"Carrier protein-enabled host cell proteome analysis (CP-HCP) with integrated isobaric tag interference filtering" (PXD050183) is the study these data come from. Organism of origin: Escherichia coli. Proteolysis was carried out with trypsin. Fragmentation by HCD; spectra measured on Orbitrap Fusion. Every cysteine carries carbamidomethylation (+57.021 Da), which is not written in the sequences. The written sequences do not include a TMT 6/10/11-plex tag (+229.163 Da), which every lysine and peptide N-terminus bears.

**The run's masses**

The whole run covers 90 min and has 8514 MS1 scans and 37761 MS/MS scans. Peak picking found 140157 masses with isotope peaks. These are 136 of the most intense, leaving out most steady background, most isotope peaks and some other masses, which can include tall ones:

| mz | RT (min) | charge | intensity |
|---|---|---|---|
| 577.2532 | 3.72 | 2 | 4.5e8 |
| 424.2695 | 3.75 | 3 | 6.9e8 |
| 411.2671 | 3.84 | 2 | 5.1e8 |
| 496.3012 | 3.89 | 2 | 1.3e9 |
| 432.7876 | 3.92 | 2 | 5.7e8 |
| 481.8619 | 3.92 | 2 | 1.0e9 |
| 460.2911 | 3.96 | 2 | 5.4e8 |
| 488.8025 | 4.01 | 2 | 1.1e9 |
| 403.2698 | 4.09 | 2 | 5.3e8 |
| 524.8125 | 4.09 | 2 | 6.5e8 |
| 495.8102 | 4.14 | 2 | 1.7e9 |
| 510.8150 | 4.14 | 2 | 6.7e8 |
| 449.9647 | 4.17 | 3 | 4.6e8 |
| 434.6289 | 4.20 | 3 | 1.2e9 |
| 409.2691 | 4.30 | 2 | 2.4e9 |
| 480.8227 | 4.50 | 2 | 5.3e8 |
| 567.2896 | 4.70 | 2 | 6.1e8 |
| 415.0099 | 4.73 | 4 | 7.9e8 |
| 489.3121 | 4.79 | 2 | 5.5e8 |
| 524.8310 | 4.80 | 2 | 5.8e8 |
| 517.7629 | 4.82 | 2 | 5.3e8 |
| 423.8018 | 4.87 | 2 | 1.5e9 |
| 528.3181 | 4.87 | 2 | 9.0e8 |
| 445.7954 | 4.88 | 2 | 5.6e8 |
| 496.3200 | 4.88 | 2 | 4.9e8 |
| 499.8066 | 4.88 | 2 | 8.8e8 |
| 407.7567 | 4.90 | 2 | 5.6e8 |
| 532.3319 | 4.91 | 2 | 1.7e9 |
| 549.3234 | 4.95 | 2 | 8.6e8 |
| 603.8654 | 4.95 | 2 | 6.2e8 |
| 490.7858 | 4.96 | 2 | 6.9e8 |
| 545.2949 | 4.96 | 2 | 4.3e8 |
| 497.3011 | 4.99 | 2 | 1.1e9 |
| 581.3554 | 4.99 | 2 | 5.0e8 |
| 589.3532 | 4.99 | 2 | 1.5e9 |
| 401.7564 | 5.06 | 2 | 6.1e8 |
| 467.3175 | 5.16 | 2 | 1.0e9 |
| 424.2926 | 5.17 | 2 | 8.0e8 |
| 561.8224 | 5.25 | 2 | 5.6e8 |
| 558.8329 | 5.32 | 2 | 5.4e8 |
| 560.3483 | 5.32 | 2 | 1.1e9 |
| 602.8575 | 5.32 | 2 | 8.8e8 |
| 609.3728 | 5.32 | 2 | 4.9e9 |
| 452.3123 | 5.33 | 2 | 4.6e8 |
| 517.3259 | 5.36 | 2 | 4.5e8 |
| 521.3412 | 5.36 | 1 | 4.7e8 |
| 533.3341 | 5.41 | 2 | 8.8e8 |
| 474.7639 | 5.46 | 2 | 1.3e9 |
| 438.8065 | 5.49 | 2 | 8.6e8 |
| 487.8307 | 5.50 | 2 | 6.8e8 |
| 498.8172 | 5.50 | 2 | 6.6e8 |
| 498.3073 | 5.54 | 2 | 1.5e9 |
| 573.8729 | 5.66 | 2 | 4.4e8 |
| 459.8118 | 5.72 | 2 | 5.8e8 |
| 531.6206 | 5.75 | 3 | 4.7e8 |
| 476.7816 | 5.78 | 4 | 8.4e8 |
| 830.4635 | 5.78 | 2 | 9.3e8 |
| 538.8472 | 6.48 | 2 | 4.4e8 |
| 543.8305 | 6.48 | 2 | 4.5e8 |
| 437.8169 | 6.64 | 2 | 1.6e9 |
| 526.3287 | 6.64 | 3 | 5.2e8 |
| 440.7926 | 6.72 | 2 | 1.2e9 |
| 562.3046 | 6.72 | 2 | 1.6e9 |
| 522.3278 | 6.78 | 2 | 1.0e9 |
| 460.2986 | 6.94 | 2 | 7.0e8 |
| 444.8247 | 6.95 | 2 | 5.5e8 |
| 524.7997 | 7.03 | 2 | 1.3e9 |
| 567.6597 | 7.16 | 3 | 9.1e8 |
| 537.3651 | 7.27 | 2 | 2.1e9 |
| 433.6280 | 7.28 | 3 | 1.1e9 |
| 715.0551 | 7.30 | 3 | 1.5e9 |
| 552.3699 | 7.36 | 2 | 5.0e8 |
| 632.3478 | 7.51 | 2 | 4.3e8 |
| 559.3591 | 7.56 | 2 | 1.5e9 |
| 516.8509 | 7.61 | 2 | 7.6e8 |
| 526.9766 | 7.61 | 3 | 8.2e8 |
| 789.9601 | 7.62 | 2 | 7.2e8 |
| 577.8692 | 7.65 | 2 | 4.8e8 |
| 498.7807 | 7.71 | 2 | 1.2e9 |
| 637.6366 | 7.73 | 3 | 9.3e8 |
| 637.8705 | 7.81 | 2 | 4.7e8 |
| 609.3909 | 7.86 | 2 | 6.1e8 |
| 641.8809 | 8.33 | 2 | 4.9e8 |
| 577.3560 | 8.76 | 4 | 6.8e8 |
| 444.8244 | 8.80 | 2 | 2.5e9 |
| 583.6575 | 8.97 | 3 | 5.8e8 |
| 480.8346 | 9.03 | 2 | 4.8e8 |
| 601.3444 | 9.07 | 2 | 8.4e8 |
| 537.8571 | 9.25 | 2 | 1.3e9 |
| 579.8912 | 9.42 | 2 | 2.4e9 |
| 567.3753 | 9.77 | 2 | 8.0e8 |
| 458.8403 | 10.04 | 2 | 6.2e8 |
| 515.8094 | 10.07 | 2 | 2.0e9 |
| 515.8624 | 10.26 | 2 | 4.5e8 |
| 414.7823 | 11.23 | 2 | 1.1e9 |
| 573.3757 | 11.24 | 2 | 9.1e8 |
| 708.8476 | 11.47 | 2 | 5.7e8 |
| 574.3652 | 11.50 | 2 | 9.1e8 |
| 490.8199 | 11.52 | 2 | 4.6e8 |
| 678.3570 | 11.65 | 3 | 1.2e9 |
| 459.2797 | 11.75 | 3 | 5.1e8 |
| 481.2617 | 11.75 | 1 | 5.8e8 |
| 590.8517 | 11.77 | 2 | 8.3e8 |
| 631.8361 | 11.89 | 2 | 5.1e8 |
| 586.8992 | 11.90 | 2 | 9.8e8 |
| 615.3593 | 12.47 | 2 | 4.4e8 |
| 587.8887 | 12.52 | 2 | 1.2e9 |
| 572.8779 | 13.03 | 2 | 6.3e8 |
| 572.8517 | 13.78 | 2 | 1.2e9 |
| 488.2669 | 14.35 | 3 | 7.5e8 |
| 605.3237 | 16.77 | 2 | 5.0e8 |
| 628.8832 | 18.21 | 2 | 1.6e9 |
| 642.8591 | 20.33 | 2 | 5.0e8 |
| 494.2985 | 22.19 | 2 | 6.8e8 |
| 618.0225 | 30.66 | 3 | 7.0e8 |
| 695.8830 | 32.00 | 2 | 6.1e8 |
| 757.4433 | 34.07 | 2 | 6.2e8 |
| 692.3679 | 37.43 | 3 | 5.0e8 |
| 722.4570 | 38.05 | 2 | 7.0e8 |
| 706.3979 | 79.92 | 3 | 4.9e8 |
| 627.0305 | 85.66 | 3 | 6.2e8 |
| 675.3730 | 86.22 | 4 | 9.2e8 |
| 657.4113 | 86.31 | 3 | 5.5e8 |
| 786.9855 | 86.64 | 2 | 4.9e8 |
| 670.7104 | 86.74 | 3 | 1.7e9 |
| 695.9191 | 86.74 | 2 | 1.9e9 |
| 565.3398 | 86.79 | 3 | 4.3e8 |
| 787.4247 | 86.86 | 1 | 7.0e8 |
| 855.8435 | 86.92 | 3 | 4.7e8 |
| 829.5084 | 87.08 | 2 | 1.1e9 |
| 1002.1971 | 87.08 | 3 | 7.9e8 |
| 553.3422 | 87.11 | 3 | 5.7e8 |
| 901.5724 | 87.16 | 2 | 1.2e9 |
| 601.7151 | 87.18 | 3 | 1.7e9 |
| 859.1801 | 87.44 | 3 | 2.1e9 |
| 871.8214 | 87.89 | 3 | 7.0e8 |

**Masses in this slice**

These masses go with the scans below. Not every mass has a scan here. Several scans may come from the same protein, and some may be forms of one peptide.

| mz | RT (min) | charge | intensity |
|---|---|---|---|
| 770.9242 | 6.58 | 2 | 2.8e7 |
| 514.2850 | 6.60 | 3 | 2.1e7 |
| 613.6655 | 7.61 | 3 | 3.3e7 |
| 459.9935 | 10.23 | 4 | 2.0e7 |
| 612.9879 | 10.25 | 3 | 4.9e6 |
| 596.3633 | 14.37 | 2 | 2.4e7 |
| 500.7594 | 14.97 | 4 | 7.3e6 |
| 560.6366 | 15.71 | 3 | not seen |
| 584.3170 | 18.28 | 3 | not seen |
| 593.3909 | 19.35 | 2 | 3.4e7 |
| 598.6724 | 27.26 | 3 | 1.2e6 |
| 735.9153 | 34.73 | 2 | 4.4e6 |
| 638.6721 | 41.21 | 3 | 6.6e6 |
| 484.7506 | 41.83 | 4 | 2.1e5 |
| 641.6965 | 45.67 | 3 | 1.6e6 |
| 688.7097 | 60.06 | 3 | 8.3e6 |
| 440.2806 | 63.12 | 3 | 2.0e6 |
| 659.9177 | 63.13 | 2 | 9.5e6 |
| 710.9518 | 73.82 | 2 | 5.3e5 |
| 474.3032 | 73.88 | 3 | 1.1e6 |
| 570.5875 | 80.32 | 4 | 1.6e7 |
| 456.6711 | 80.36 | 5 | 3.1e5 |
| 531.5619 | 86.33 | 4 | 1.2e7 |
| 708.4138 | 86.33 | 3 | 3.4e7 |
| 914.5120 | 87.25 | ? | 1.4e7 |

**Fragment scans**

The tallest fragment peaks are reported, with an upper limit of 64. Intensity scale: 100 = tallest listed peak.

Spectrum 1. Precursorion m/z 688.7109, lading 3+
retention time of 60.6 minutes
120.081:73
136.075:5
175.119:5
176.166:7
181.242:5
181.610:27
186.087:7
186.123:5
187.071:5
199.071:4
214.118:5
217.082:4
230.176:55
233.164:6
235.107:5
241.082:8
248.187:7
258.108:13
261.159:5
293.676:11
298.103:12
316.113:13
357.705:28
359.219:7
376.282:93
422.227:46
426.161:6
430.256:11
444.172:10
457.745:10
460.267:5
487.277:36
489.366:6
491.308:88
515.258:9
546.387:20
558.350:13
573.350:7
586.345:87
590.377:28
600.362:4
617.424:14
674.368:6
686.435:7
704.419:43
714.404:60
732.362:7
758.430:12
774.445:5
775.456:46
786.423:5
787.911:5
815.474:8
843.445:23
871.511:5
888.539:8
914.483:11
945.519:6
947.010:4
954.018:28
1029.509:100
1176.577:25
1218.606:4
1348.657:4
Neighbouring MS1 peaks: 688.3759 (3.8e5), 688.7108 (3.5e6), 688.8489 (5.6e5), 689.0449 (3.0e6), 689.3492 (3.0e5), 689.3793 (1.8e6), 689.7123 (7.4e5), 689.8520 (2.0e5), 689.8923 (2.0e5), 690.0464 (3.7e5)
Call: EAGVQEADFLANVDK
Est. probability: 99%
Alternatives: none
From: Bifunctional aldehyde-alcohol dehydrogenase AdhE (adhE, P0A9Q8)
Peak identities: immonium F = 120.081, AN internal = 186.087, NV-CO internal = 186.123, AD internal = 187.071, NV internal = 214.118, FL-CO internal = 233.164, QE internal = 258.108, FL internal = 261.159, b1 = 359.219, y1 = 376.282, b2 = 430.256, QEAD internal = 444.172, b3 = 487.277, y2 = 491.308, a4 = 558.350, y3-NH3 = 573.350, b4 = 586.345, y3 = 590.377, y4 = 704.419, b5 = 714.404, y5-NH3 = 758.430, y5 = 775.456, b6 = 843.445, y6-NH3 = 871.511, y6 = 888.539, b7 = 914.483, b8 = 1029.509, b9 = 1176.577
Probable second peptide in the scan: TEIIEESEGEVAGIK/3 at m/z 688.05, with b2 = 460.267, y2 = 489.366, y3 = 546.387, y4 = 617.424, b4 = 686.435, b5 = 815.474

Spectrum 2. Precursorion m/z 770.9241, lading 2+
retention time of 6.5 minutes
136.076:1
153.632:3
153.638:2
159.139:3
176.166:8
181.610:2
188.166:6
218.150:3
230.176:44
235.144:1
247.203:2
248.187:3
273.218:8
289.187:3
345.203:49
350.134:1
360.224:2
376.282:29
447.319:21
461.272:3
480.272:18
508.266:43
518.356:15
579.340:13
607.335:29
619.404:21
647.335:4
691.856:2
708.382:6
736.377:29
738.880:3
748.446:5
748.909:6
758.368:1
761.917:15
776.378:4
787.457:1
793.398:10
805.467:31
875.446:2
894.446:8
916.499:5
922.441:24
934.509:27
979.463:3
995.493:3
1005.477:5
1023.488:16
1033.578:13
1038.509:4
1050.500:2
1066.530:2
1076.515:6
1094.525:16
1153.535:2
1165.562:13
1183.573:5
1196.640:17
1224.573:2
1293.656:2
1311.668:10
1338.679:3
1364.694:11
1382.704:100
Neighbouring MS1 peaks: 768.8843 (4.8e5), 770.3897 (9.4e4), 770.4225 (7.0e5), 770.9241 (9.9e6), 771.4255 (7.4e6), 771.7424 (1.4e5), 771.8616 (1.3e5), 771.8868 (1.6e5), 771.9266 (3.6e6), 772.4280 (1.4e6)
Call: DYVEGETAAK
Est. probability: 99%
Alternatives: none
From: Bifunctional aldehyde-alcohol dehydrogenase AdhE (adhE, P0A9Q8)
Peak identities: immonium Y = 136.076, b1 = 345.203, y1 = 376.282, y2 = 447.319, a2 = 480.272, b2 = 508.266, y3 = 518.356, a3 = 579.340, b3 = 607.335, y4 = 619.404, a4 = 708.382, b4 = 736.377, y5 = 748.446, p-H2O++ = 761.917, y6-H2O = 787.457, b5 = 793.398, y6 = 805.467, a6 = 894.446, y7-H2O = 916.499, b6 = 922.441, y7 = 934.509, a7 = 995.493, b7-H2O = 1005.477, b7 = 1023.488, y8 = 1033.578, a8 = 1066.530, b8-H2O = 1076.515, b8 = 1094.525, b9 = 1165.562, y9 = 1196.640

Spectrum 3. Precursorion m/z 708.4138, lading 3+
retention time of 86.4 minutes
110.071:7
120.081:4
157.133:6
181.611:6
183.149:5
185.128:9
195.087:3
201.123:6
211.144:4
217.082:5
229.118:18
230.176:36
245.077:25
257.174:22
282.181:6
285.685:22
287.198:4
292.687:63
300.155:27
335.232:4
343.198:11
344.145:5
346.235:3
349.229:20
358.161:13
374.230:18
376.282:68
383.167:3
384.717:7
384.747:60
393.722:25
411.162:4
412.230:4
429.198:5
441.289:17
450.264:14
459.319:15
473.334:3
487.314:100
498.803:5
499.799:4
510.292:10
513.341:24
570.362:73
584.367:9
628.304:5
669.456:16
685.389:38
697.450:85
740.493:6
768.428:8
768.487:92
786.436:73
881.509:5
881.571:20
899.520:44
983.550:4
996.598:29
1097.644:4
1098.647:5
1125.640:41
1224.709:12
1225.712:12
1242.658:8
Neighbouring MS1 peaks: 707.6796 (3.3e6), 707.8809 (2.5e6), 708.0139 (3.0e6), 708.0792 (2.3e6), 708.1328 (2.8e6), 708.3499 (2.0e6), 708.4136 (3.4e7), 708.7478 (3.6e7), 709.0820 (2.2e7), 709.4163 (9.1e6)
Call: GSLPIALDEVITDGHK
Est. probability: 99%
Alternatives: none
From: Bifunctional aldehyde-alcohol dehydrogenase AdhE (adhE, P0A9Q8)
Peak identities: immonium H = 110.071, IA-CO internal = 157.133, LP-CO internal = 183.149, IA internal = 185.128, GH internal = 195.087, SL internal = 201.123, LP internal = 211.144, TD internal = 217.082, LD internal = 229.118, DE internal = 245.077, y2++ = 257.174, PIA internal = 282.181, y3++ = 285.685, b1 = 287.198, ALD internal = 300.155, y4++ = 343.198, DEV internal = 344.145, a2 = 346.235, LDE internal = 358.161, b2 = 374.230, y1 = 376.282, y5-H2O++ = 384.717, y5++ = 393.722, TDGH internal = 411.162, ALDE internal = 429.198, y6++ = 450.264, a3 = 459.319, b3 = 487.314, y7++ = 499.799, y2 = 513.341, y3 = 570.362, b4 = 584.367, a5 = 669.456, y4 = 685.389, b5 = 697.450, a6 = 740.493, y5-H2O = 768.428, b6 = 768.487, y5 = 786.436, y6-H2O = 881.509, b7 = 881.571, y6 = 899.520, b8 = 996.598, a9 = 1097.644, a9 13C = 1098.647, b9 = 1125.640, b10 = 1224.709, b10 13C = 1225.712, y9 = 1242.658

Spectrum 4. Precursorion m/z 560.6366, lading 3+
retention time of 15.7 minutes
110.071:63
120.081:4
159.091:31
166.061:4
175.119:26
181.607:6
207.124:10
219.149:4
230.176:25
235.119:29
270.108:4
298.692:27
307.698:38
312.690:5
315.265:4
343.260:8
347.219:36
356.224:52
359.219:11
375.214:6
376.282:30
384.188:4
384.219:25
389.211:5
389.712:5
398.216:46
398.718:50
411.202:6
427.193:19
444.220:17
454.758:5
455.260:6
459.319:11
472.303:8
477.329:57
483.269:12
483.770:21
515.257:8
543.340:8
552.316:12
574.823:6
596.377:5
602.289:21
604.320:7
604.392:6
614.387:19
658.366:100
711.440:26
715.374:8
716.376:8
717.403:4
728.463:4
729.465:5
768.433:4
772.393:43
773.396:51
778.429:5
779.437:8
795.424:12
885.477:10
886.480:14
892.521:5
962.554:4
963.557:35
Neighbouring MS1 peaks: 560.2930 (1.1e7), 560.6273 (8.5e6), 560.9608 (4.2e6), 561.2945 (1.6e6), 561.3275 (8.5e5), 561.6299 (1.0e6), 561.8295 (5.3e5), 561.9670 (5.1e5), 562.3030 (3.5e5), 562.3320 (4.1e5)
Call: EIADHLGLSAPGDR
Est. probability: 99%
Alternatives: none
From: Bifunctional aldehyde-alcohol dehydrogenase AdhE (adhE, P0A9Q8)
Peak identities: immonium H = 110.071, y1 = 175.119, PGD internal = 270.108, b1 = 359.219, b5-H2O++ = 389.211, b5++ = 398.216, y4-NH3 = 427.193, y4 = 444.220, b6++ = 454.758, b2 = 472.303, b7++ = 483.269, y5 = 515.257, b3 = 543.340, y6 = 602.289, b4 = 658.366, y7 = 715.374, y8 = 772.393, b5 = 795.424, y9 = 885.477

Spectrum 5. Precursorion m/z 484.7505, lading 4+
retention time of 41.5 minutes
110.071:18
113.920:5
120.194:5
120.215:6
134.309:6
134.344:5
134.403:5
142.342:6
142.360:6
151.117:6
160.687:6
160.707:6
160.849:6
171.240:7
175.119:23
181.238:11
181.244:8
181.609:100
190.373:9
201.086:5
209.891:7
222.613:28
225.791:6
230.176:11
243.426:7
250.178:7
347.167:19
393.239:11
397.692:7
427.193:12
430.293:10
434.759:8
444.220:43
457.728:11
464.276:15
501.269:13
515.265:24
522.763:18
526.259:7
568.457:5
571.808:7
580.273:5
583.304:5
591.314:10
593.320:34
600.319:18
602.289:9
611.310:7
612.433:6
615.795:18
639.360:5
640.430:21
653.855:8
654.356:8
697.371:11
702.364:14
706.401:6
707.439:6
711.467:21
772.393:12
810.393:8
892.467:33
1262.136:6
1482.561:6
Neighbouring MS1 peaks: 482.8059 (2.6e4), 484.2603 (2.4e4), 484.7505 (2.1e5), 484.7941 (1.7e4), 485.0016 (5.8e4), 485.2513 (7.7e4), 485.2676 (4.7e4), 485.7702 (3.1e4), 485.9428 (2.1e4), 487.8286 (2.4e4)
Call: no reliable match

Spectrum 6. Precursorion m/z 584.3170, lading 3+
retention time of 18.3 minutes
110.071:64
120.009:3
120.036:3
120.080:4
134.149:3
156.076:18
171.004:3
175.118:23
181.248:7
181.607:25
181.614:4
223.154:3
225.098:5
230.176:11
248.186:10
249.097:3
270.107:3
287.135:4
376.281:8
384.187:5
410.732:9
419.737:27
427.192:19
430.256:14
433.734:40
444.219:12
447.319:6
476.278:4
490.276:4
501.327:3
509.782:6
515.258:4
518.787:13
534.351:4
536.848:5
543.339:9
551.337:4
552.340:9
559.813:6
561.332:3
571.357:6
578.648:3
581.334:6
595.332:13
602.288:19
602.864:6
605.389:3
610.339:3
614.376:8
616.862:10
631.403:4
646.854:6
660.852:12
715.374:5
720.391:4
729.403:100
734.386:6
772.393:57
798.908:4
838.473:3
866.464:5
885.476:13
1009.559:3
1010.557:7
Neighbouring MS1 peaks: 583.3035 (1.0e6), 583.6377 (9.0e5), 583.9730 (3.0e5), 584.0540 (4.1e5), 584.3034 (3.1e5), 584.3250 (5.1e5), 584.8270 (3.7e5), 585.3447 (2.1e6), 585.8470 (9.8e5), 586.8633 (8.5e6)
Against scan 4, the neutral mass is about 71.04 Da heavier. Recurring here: that scan's y1, y4, y5, y6, y7, y8 and y9. Moved by the same mass: scan 4's b1 to 430.256 (b2 here), b2 to 543.339 (b3 here), b3 to 614.376 (b4 here), b4 to 729.403 (b5 here), b5 to 866.464 (b6 here).
Call: AEIADHLGLSAPGDR
Est. probability: 99%
Alternatives: none
From: Bifunctional aldehyde-alcohol dehydrogenase AdhE (adhE, P0A9Q8)
Peak identities: immonium H = 110.071, y1 = 175.118, PGD internal = 270.107, y4-NH3 = 427.192, b2 = 430.256, b6++ = 433.734, y4 = 444.219, b7++ = 490.276, b8-H2O++ = 509.782, y5 = 515.258, b8++ = 518.787, b3 = 543.339, p-NH3+++ = 578.648, y6 = 602.288, b4 = 614.376, y7 = 715.374, b5 = 729.403, y8 = 772.393, b6 = 866.464, y9 = 885.476

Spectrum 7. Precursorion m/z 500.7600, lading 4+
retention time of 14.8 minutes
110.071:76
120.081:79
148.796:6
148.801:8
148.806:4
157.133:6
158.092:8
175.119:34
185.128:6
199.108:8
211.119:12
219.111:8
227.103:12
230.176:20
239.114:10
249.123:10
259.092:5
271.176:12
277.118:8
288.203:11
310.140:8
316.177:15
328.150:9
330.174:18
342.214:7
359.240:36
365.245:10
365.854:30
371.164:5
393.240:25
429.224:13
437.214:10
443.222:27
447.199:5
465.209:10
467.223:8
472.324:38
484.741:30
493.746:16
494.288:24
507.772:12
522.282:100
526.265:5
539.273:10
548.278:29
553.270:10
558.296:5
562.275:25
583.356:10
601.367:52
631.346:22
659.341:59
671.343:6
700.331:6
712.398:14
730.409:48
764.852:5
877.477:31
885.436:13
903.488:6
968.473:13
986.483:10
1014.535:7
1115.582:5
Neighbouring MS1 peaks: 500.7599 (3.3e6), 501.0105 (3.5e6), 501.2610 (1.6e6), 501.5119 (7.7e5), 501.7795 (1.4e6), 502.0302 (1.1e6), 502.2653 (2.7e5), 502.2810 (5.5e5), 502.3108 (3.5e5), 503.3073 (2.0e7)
Call: YEHPETHFEELALR
Est. probability: 99%
Alternatives: none
From: Bifunctional aldehyde-alcohol dehydrogenase AdhE (adhE, P0A9Q8)
Peak identities: immonium H = 110.071, immonium F = 120.081, LA-CO internal = 157.133, y1-NH3 = 158.092, y1 = 175.119, LA internal = 185.128, PE-CO internal = 199.108, TH-CO internal = 211.119, PE internal = 227.103, TH internal = 239.114, FE-CO internal = 249.123, EE internal = 259.092, y2-NH3 = 271.176, FE internal = 277.118, y2 = 288.203, PET-H2O internal = 310.140, PET internal = 328.150, b3++ = 330.174, y3-NH3 = 342.214, y3 = 359.240, a1 = 365.245, b1 = 393.240, b5++ = 443.222, HPET internal = 465.209, b9+++ = 467.223, y4 = 472.324, b6-H2O++ = 484.741, b6++ = 493.746, a2 = 494.288, y8++ = 507.772, b2 = 522.282, b7-H2O++ = 553.270, y9++ = 558.296, b7++ = 562.275, y5-H2O = 583.356, y5 = 601.367, a3 = 631.346, b3 = 659.341, y11++ = 671.343, b9++ = 700.331, y6-H2O = 712.398, y6 = 730.409, b10++ = 764.852, y7 = 877.477, b5 = 885.436, b6-H2O = 968.473, b6 = 986.483, y8 = 1014.535, y9 = 1115.582

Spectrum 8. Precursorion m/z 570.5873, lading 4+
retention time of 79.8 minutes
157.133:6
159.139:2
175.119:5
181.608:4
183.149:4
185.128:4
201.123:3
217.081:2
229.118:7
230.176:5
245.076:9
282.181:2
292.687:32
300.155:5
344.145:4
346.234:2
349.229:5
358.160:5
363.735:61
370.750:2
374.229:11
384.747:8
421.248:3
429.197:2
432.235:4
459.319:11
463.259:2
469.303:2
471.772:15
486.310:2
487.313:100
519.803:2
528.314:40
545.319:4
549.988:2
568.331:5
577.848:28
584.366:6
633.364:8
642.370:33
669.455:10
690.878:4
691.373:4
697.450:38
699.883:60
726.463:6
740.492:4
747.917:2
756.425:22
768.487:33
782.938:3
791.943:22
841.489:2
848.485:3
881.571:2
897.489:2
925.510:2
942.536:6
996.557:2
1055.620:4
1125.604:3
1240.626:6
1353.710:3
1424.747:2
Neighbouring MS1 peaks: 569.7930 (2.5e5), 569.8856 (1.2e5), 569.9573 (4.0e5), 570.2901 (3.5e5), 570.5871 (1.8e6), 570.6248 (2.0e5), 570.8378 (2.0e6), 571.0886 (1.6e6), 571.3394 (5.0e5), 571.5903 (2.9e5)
Relative to scan 3, the neutral mass is about 156.10 Da heavier. Recurring here: scan 3's b2, b3, b4, b5, b6 and b7. Moved by the same mass, divided by the ion's charge: scan 3's y3 to 726.463 (y4 here), y3++ to 363.735 (y4++ here), y4 to 841.489 (y5 here), y4++ to 421.248 (y5++ here), y5 to 942.536 (y6 here).
Call: GSLPIALDEVITDGHKR
Est. probability: 99%
Alternatives: none
From: Bifunctional aldehyde-alcohol dehydrogenase AdhE (adhE, P0A9Q8)
Peak identities: IA-CO internal = 157.133, y1 = 175.119, IA internal = 185.128, SL internal = 201.123, TD internal = 217.081, LD internal = 229.118, DE internal = 245.076, PIA internal = 282.181, ALD internal = 300.155, DEV internal = 344.145, a2 = 346.234, LDE internal = 358.160, y4++ = 363.735, b2 = 374.229, y5++ = 421.248, ALDE internal = 429.197, a3 = 459.319, y6-NH3++ = 463.259, b3-H2O = 469.303, y6++ = 471.772, b3 = 487.313, y7-NH3++ = 519.803, y7++ = 528.314, y8++ = 577.848, b4 = 584.366, y9-H2O++ = 633.364, y9++ = 642.370, a5 = 669.455, y10-H2O++ = 690.878, y10-NH3++ = 691.373, b5 = 697.450, y10++ = 699.883, y4 = 726.463, a6 = 740.492, y11-NH3++ = 747.917, y11++ = 756.425, b6 = 768.487, y12-H2O++ = 782.938, y12++ = 791.943, y5 = 841.489, y13++ = 848.485, b7 = 881.571, y6-NH3 = 925.510, y6 = 942.536, y7 = 1055.620

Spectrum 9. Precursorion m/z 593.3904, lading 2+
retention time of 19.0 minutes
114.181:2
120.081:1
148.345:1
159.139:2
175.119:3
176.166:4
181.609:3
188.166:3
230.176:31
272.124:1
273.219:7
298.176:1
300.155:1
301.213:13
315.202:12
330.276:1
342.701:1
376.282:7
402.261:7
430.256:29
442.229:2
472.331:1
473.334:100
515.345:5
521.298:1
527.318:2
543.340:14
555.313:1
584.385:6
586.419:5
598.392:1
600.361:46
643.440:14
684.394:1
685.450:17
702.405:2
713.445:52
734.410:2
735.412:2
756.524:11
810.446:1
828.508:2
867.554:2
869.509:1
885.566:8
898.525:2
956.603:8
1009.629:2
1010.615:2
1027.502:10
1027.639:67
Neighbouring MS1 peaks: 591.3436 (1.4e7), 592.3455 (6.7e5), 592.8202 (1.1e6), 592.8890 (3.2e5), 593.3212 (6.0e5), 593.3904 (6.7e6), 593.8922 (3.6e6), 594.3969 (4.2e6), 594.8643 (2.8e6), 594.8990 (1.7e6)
Call: AELGIPK
Est. probability: 99%
Alternatives: none
From: Bifunctional aldehyde-alcohol dehydrogenase AdhE (adhE, P0A9Q8)
Peak identities: a1 = 273.219, b1 = 301.213, y1 = 376.282, a2 = 402.261, b2 = 430.256, y2 = 473.334, a3 = 515.345, b3 = 543.340, p-H2O++ = 584.385, y3 = 586.419, b4 = 600.361, y4 = 643.440, a5 = 685.450, b5 = 713.445, y5 = 756.524, y6-H2O = 867.554, y6 = 885.566

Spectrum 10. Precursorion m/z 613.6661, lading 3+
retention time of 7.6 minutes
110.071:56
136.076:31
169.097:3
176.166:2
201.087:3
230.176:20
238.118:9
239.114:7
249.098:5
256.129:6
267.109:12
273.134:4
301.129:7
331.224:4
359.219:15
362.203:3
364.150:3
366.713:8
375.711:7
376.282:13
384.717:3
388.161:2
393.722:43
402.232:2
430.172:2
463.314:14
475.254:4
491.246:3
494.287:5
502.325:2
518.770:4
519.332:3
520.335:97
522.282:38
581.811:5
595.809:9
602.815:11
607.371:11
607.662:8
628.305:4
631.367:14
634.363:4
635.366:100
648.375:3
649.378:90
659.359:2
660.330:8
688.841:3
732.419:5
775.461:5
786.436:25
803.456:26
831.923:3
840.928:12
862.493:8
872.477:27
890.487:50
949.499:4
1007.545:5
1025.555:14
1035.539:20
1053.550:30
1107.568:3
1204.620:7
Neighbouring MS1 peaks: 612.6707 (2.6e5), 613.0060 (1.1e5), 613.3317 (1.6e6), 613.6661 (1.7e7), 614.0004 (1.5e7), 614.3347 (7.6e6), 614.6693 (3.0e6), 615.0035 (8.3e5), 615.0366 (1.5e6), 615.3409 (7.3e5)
Call: EYLPASYHEGSK
Est. probability: 99%
Alternatives: none
From: Bifunctional aldehyde-alcohol dehydrogenase AdhE (adhE, P0A9Q8)
Peak identities: immonium H = 110.071, immonium Y = 136.076, PA internal = 169.097, PAS-H2O internal = 238.118, HE-CO internal = 239.114, HE-H2O internal = 249.098, PAS internal = 256.129, HE internal = 267.109, YH-CO internal = 273.134, YH internal = 301.129, a1 = 331.224, b1 = 359.219, y1 = 376.282, y5-H2O++ = 384.717, SYH internal = 388.161, y5++ = 393.722, YHE internal = 430.172, y2 = 463.314, y6++ = 475.254, a2 = 494.287, y3-H2O = 502.325, y7++ = 518.770, y3 = 520.335, b2 = 522.282, b8++ = 595.809, y9++ = 602.815, a3 = 607.371, p-H2O+++ = 607.662, y4-H2O = 631.367, b3 = 635.366, y4 = 649.378, y10++ = 659.359, b9++ = 660.330, b10++ = 688.841, b4 = 732.419, a5 = 775.461, y5 = 786.436, b5 = 803.456, a6 = 862.493, b6-H2O = 872.477, b6 = 890.487, y6 = 949.499, a7 = 1025.555, b7-H2O = 1035.539, b7 = 1053.550, y8 = 1107.568, y9 = 1204.620

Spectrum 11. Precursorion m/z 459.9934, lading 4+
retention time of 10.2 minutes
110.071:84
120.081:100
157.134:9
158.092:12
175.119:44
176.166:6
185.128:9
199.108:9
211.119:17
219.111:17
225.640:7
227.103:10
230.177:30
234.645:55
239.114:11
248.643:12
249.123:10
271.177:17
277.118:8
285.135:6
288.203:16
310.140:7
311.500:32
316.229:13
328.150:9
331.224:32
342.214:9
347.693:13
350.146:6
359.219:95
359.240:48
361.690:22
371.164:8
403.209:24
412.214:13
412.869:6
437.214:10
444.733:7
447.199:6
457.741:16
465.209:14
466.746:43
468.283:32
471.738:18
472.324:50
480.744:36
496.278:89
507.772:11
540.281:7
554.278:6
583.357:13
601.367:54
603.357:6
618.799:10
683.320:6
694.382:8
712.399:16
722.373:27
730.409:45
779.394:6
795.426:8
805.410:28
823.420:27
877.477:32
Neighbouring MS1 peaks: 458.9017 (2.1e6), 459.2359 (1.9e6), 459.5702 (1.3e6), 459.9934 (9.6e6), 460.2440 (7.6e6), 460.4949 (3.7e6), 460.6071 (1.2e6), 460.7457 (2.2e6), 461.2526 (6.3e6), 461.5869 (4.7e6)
Compared with scan 7, this peptide measures about 163.07 Da lighter. Shared peaks include that scan's y1, y2, y3, y4, y5, y6, y7 and y8++. Moved by the same mass, divided by the ion's charge: scan 7's b2 to 359.219 (b1 here), b3 to 496.278 (b2 here), b3++ to 248.643 (b2++ here), b5 to 722.373 (b4 here), b5++ to 361.690 (b4++ here).
Call: EHPETHFEELALR
Est. probability: 99%
Alternatives: none
From: Bifunctional aldehyde-alcohol dehydrogenase AdhE (adhE, P0A9Q8)
Peak identities: immonium H = 110.071, immonium F = 120.081, LA-CO internal = 157.134, y1-NH3 = 158.092, y1 = 175.119, LA internal = 185.128, PE-CO internal = 199.108, TH-CO internal = 211.119, PE internal = 227.103, TH internal = 239.114, b2++ = 248.643, FE-CO internal = 249.123, y2-NH3 = 271.177, FE internal = 277.118, HF internal = 285.135, y2 = 288.203, PET-H2O internal = 310.140, PET internal = 328.150, a1 = 331.224, y3-NH3 = 342.214, b1 = 359.219, y3 = 359.240, b4++ = 361.690, b5-H2O++ = 403.209, b5++ = 412.214, b8+++ = 412.869, HPET internal = 465.209, a2 = 468.283, b6-H2O++ = 471.738, y4 = 472.324, b6++ = 480.744, b2 = 496.278, y8++ = 507.772, b7++ = 554.278, y5-H2O = 583.357, y5 = 601.367, b8++ = 618.799, b9++ = 683.320, y6-H2O = 712.399, b4 = 722.373, y6 = 730.409, a5 = 795.426, b5-H2O = 805.410, b5 = 823.420, y7 = 877.477

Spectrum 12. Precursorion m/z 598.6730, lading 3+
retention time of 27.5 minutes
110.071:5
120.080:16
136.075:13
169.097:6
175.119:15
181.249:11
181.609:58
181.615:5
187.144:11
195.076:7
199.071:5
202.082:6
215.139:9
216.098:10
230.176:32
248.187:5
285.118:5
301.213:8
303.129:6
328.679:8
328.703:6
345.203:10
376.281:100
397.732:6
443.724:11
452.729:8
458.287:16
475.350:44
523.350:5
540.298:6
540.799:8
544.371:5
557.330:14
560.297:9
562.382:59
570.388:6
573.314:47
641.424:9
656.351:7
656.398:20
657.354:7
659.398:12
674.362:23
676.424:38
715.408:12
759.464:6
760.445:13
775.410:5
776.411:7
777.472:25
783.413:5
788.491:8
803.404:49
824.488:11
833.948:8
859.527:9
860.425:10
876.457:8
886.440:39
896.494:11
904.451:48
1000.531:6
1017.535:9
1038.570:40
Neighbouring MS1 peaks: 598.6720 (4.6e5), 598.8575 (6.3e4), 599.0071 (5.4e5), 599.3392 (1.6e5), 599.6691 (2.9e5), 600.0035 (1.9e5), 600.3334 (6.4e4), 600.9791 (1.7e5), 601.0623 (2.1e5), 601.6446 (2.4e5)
Call: DIDTETLTNSVK
Est. probability: 99%
Alternatives: none
From: Putative lipopolysaccharide heptosyltransferase 4 (waaU, P27242)
Peak identities: TN internal = 216.098, b1 = 345.203, y1 = 376.281, b2 = 458.287, y2 = 475.350, y3-H2O = 544.371, y3 = 562.382, b3 = 573.314, b4-H2O = 656.351, y4-NH3 = 659.398, b4 = 674.362, y4 = 676.424, y5-H2O = 759.464, y5-NH3 = 760.445, a5 = 775.410, y5 = 777.472, b5 = 803.404, a6 = 876.457, b6-H2O = 886.440, b6 = 904.451, b7 = 1017.535

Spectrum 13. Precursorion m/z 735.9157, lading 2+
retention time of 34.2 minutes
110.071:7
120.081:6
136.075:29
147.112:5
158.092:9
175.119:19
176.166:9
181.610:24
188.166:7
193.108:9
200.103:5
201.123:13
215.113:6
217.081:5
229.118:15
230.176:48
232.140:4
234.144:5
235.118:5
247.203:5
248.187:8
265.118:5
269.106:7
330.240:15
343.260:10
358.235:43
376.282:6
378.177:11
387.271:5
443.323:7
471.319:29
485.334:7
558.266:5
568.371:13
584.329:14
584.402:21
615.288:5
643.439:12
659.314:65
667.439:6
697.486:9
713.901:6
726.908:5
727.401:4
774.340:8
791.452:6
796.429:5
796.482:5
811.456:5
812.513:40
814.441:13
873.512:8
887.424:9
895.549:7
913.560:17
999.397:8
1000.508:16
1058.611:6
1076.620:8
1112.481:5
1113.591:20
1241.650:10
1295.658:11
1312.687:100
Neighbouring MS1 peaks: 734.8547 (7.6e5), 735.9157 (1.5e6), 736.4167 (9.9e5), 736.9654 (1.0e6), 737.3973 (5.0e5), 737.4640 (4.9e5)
Call: QILLDTYYGR
Est. probability: 99%
Alternatives: none
From: Bifunctional aldehyde-alcohol dehydrogenase AdhE (adhE, P0A9Q8)
Peak identities: immonium Y = 136.075, y1-NH3 = 158.092, y1 = 175.119, LD-CO internal = 201.123, y2-NH3 = 215.113, DT internal = 217.081, LD internal = 229.118, y2 = 232.140, TY internal = 265.118, y3-NH3 = 378.177, a2 = 443.323, b2 = 471.319, y4 = 558.266, b3 = 584.402, y5 = 659.314, b4 = 697.486, p-H2O++ = 726.908, p-NH3++ = 727.401, y6 = 774.340, b5 = 812.513, y7 = 887.424, b6-H2O = 895.549, b6 = 913.560, y8 = 1000.508, b7-H2O = 1058.611, b7 = 1076.620, y9 = 1113.591

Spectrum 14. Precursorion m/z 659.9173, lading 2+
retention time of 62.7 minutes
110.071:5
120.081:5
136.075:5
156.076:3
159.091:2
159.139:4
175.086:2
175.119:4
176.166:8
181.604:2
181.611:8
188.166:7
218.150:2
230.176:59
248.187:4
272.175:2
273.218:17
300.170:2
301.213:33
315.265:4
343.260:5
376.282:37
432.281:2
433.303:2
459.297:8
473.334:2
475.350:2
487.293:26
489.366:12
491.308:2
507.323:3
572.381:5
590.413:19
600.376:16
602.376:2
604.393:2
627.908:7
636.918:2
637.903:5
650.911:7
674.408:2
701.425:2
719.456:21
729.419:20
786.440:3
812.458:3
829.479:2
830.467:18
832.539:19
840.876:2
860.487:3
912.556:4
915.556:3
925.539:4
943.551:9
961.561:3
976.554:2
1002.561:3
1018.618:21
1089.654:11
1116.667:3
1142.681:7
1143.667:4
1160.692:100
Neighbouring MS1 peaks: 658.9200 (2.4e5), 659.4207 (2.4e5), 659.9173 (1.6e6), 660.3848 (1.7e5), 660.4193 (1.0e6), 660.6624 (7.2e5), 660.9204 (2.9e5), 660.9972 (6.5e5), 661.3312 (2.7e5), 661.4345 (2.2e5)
Call: AWLETLK
Est. probability: 99%
Alternatives: none
From: Bifunctional aldehyde-alcohol dehydrogenase AdhE (adhE, P0A9Q8)
Peak identities: immonium W = 159.091, WL-CO internal = 272.175, a1 = 273.218, WL internal = 300.170, b1 = 301.213, y1 = 376.282, a2 = 459.297, b2 = 487.293, y2 = 489.366, a3 = 572.381, y3 = 590.413, b3 = 600.376, p-H2O++ = 650.911, a4 = 701.425, y4 = 719.456, b4 = 729.419, b5-H2O = 812.458, b5 = 830.467, y5 = 832.539, a6 = 915.556, b6-H2O = 925.539, b6 = 943.551, y6 = 1018.618

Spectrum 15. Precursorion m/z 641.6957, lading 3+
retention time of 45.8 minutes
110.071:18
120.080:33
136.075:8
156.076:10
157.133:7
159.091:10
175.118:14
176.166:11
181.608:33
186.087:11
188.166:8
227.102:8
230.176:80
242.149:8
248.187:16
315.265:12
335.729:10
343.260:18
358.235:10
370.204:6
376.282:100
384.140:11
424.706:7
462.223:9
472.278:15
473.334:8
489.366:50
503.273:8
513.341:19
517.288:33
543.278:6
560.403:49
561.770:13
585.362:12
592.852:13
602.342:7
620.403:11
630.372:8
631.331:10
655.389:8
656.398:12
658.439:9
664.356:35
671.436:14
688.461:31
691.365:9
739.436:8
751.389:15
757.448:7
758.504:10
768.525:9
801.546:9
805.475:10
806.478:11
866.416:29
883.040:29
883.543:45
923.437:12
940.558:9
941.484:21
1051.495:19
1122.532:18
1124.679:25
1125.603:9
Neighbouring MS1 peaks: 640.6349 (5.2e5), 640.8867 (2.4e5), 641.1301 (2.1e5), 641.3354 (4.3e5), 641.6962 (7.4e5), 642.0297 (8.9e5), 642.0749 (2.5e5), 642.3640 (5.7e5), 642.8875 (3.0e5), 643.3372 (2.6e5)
Call: ASEFSDGQALQALK
Est. probability: 99%
Alternatives: none
From: Bifunctional aldehyde-alcohol dehydrogenase AdhE (adhE, P0A9Q8)
Peak identities: immonium F = 120.080, GQ internal = 186.087, y1 = 376.282, y2 = 489.366, b3 = 517.288, y3 = 560.403, y10++ = 630.372, b4 = 664.356, y4-NH3 = 671.436, y4 = 688.461, b5 = 751.389, y5 = 801.546, b6 = 866.416, b7 = 923.437, b8 = 1051.495, b9 = 1122.532

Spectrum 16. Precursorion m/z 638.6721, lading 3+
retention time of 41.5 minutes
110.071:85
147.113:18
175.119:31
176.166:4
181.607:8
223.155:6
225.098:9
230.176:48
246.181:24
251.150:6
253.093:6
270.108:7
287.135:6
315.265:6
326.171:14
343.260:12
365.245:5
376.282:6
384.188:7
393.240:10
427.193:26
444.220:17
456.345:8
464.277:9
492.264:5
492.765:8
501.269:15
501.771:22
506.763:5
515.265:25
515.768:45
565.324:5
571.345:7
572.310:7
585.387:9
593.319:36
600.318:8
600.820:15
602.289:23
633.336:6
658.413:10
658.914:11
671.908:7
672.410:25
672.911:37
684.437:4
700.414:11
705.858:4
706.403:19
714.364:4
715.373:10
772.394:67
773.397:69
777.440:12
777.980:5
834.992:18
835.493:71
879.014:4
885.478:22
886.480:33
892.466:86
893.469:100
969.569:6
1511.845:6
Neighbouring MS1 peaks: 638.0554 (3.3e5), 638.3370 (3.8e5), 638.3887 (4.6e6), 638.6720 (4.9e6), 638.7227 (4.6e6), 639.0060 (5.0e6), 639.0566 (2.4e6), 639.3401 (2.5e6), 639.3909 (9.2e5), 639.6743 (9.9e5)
Compared with scan 6, this peptide measures about 163.07 Da heavier. Recurring here: scan 6's y1, y4, y5, y6, y7, y8 and y9. Shifted by that mass, divided by the ion's charge: that scan's b2 to 593.319 (b3 here), b3 to 706.403 (b4 here), b4 to 777.440 (b5 here), b5 to 892.466 (b6 here), b8++ to 600.318 (b9++ here).
Call: YAEIADHLGLSAPGDR
Est. probability: 99%
Alternatives: none
From: Bifunctional aldehyde-alcohol dehydrogenase AdhE (adhE, P0A9Q8)
Peak identities: immonium H = 110.071, y1 = 175.119, PGD internal = 270.108, a1 = 365.245, b1 = 393.240, y4-NH3 = 427.193, y4 = 444.220, b2 = 464.277, y5 = 515.265, a3 = 565.324, b3 = 593.319, b9++ = 600.318, y6 = 602.289, b4 = 706.403, y7 = 715.373, y8 = 772.394, b5 = 777.440, y9 = 885.478, b6 = 892.466

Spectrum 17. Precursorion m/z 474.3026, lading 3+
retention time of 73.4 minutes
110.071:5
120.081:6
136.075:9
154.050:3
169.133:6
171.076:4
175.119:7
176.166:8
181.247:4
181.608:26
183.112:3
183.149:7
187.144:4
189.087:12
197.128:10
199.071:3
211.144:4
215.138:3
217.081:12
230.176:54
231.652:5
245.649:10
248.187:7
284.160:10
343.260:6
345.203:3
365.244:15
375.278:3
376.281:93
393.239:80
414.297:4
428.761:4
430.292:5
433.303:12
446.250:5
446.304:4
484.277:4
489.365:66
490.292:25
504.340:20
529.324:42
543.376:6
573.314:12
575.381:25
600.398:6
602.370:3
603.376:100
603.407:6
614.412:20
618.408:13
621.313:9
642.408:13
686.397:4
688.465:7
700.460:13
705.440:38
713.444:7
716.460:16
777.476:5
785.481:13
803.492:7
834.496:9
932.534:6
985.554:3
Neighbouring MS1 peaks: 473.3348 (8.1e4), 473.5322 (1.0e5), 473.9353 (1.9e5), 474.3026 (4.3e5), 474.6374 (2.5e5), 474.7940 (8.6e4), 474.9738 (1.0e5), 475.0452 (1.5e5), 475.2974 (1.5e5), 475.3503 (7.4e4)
Call: YPLISELK
Est. probability: 99%
Alternatives: none
From: Bifunctional aldehyde-alcohol dehydrogenase AdhE (adhE, P0A9Q8)
Peak identities: immonium Y = 136.075, a1 = 365.244, y1 = 376.281, b1 = 393.239, y2 = 489.365, b2 = 490.292, a3 = 575.381, y3-H2O = 600.398, b3 = 603.376, y3 = 618.408, a4 = 688.465, y4 = 705.440, b4 = 716.460, b5-H2O = 785.481, b5 = 803.492, b6 = 932.534

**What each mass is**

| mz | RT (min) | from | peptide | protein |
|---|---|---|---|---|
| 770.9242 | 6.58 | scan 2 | DYVEGETAAK | adhE |
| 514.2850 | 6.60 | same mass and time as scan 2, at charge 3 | DYVEGETAAK | adhE |
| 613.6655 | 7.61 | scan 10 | EYLPASYHEGSK | adhE |
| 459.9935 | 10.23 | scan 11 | EHPETHFEELALR | adhE |
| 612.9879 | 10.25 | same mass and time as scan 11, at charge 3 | EHPETHFEELALR | adhE |
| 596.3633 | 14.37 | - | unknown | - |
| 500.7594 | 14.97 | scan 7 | YEHPETHFEELALR | adhE |
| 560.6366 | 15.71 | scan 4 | EIADHLGLSAPGDR | adhE |
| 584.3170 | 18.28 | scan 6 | AEIADHLGLSAPGDR | adhE |
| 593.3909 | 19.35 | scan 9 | AELGIPK | adhE |
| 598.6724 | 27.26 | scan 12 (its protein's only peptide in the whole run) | DIDTETLTNSVK | waaU (rests on one peptide) |
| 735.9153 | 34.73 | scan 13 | QILLDTYYGR | adhE |
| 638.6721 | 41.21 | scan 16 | YAEIADHLGLSAPGDR | adhE |
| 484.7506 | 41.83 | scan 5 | unknown | - |
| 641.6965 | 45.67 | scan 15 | ASEFSDGQALQALK | adhE |
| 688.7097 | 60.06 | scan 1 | EAGVQEADFLANVDK | adhE |
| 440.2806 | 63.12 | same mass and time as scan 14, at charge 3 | AWLETLK | adhE |
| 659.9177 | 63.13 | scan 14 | AWLETLK | adhE |
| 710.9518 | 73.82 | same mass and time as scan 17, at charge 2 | YPLISELK | adhE |
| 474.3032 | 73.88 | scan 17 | YPLISELK | adhE |
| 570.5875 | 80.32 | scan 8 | GSLPIALDEVITDGHKR | adhE |
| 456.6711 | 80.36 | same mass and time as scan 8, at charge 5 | GSLPIALDEVITDGHKR | adhE |
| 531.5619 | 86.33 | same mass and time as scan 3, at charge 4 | GSLPIALDEVITDGHK | adhE |
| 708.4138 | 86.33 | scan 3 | GSLPIALDEVITDGHK | adhE |
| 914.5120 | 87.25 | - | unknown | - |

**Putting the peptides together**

- Scans 1, 2, 3, 4, 6, 7, 8, 9, 10, 11, 13, 14, 15, 16 and 17: 15 peptides of Bifunctional aldehyde-alcohol dehydrogenase AdhE (adhE, P0A9Q8). These scans cover residues 465-481, 559-572, 667-680, 684-695, 775-790, 800-813, 817-831 and 848-875 of its 891 residues.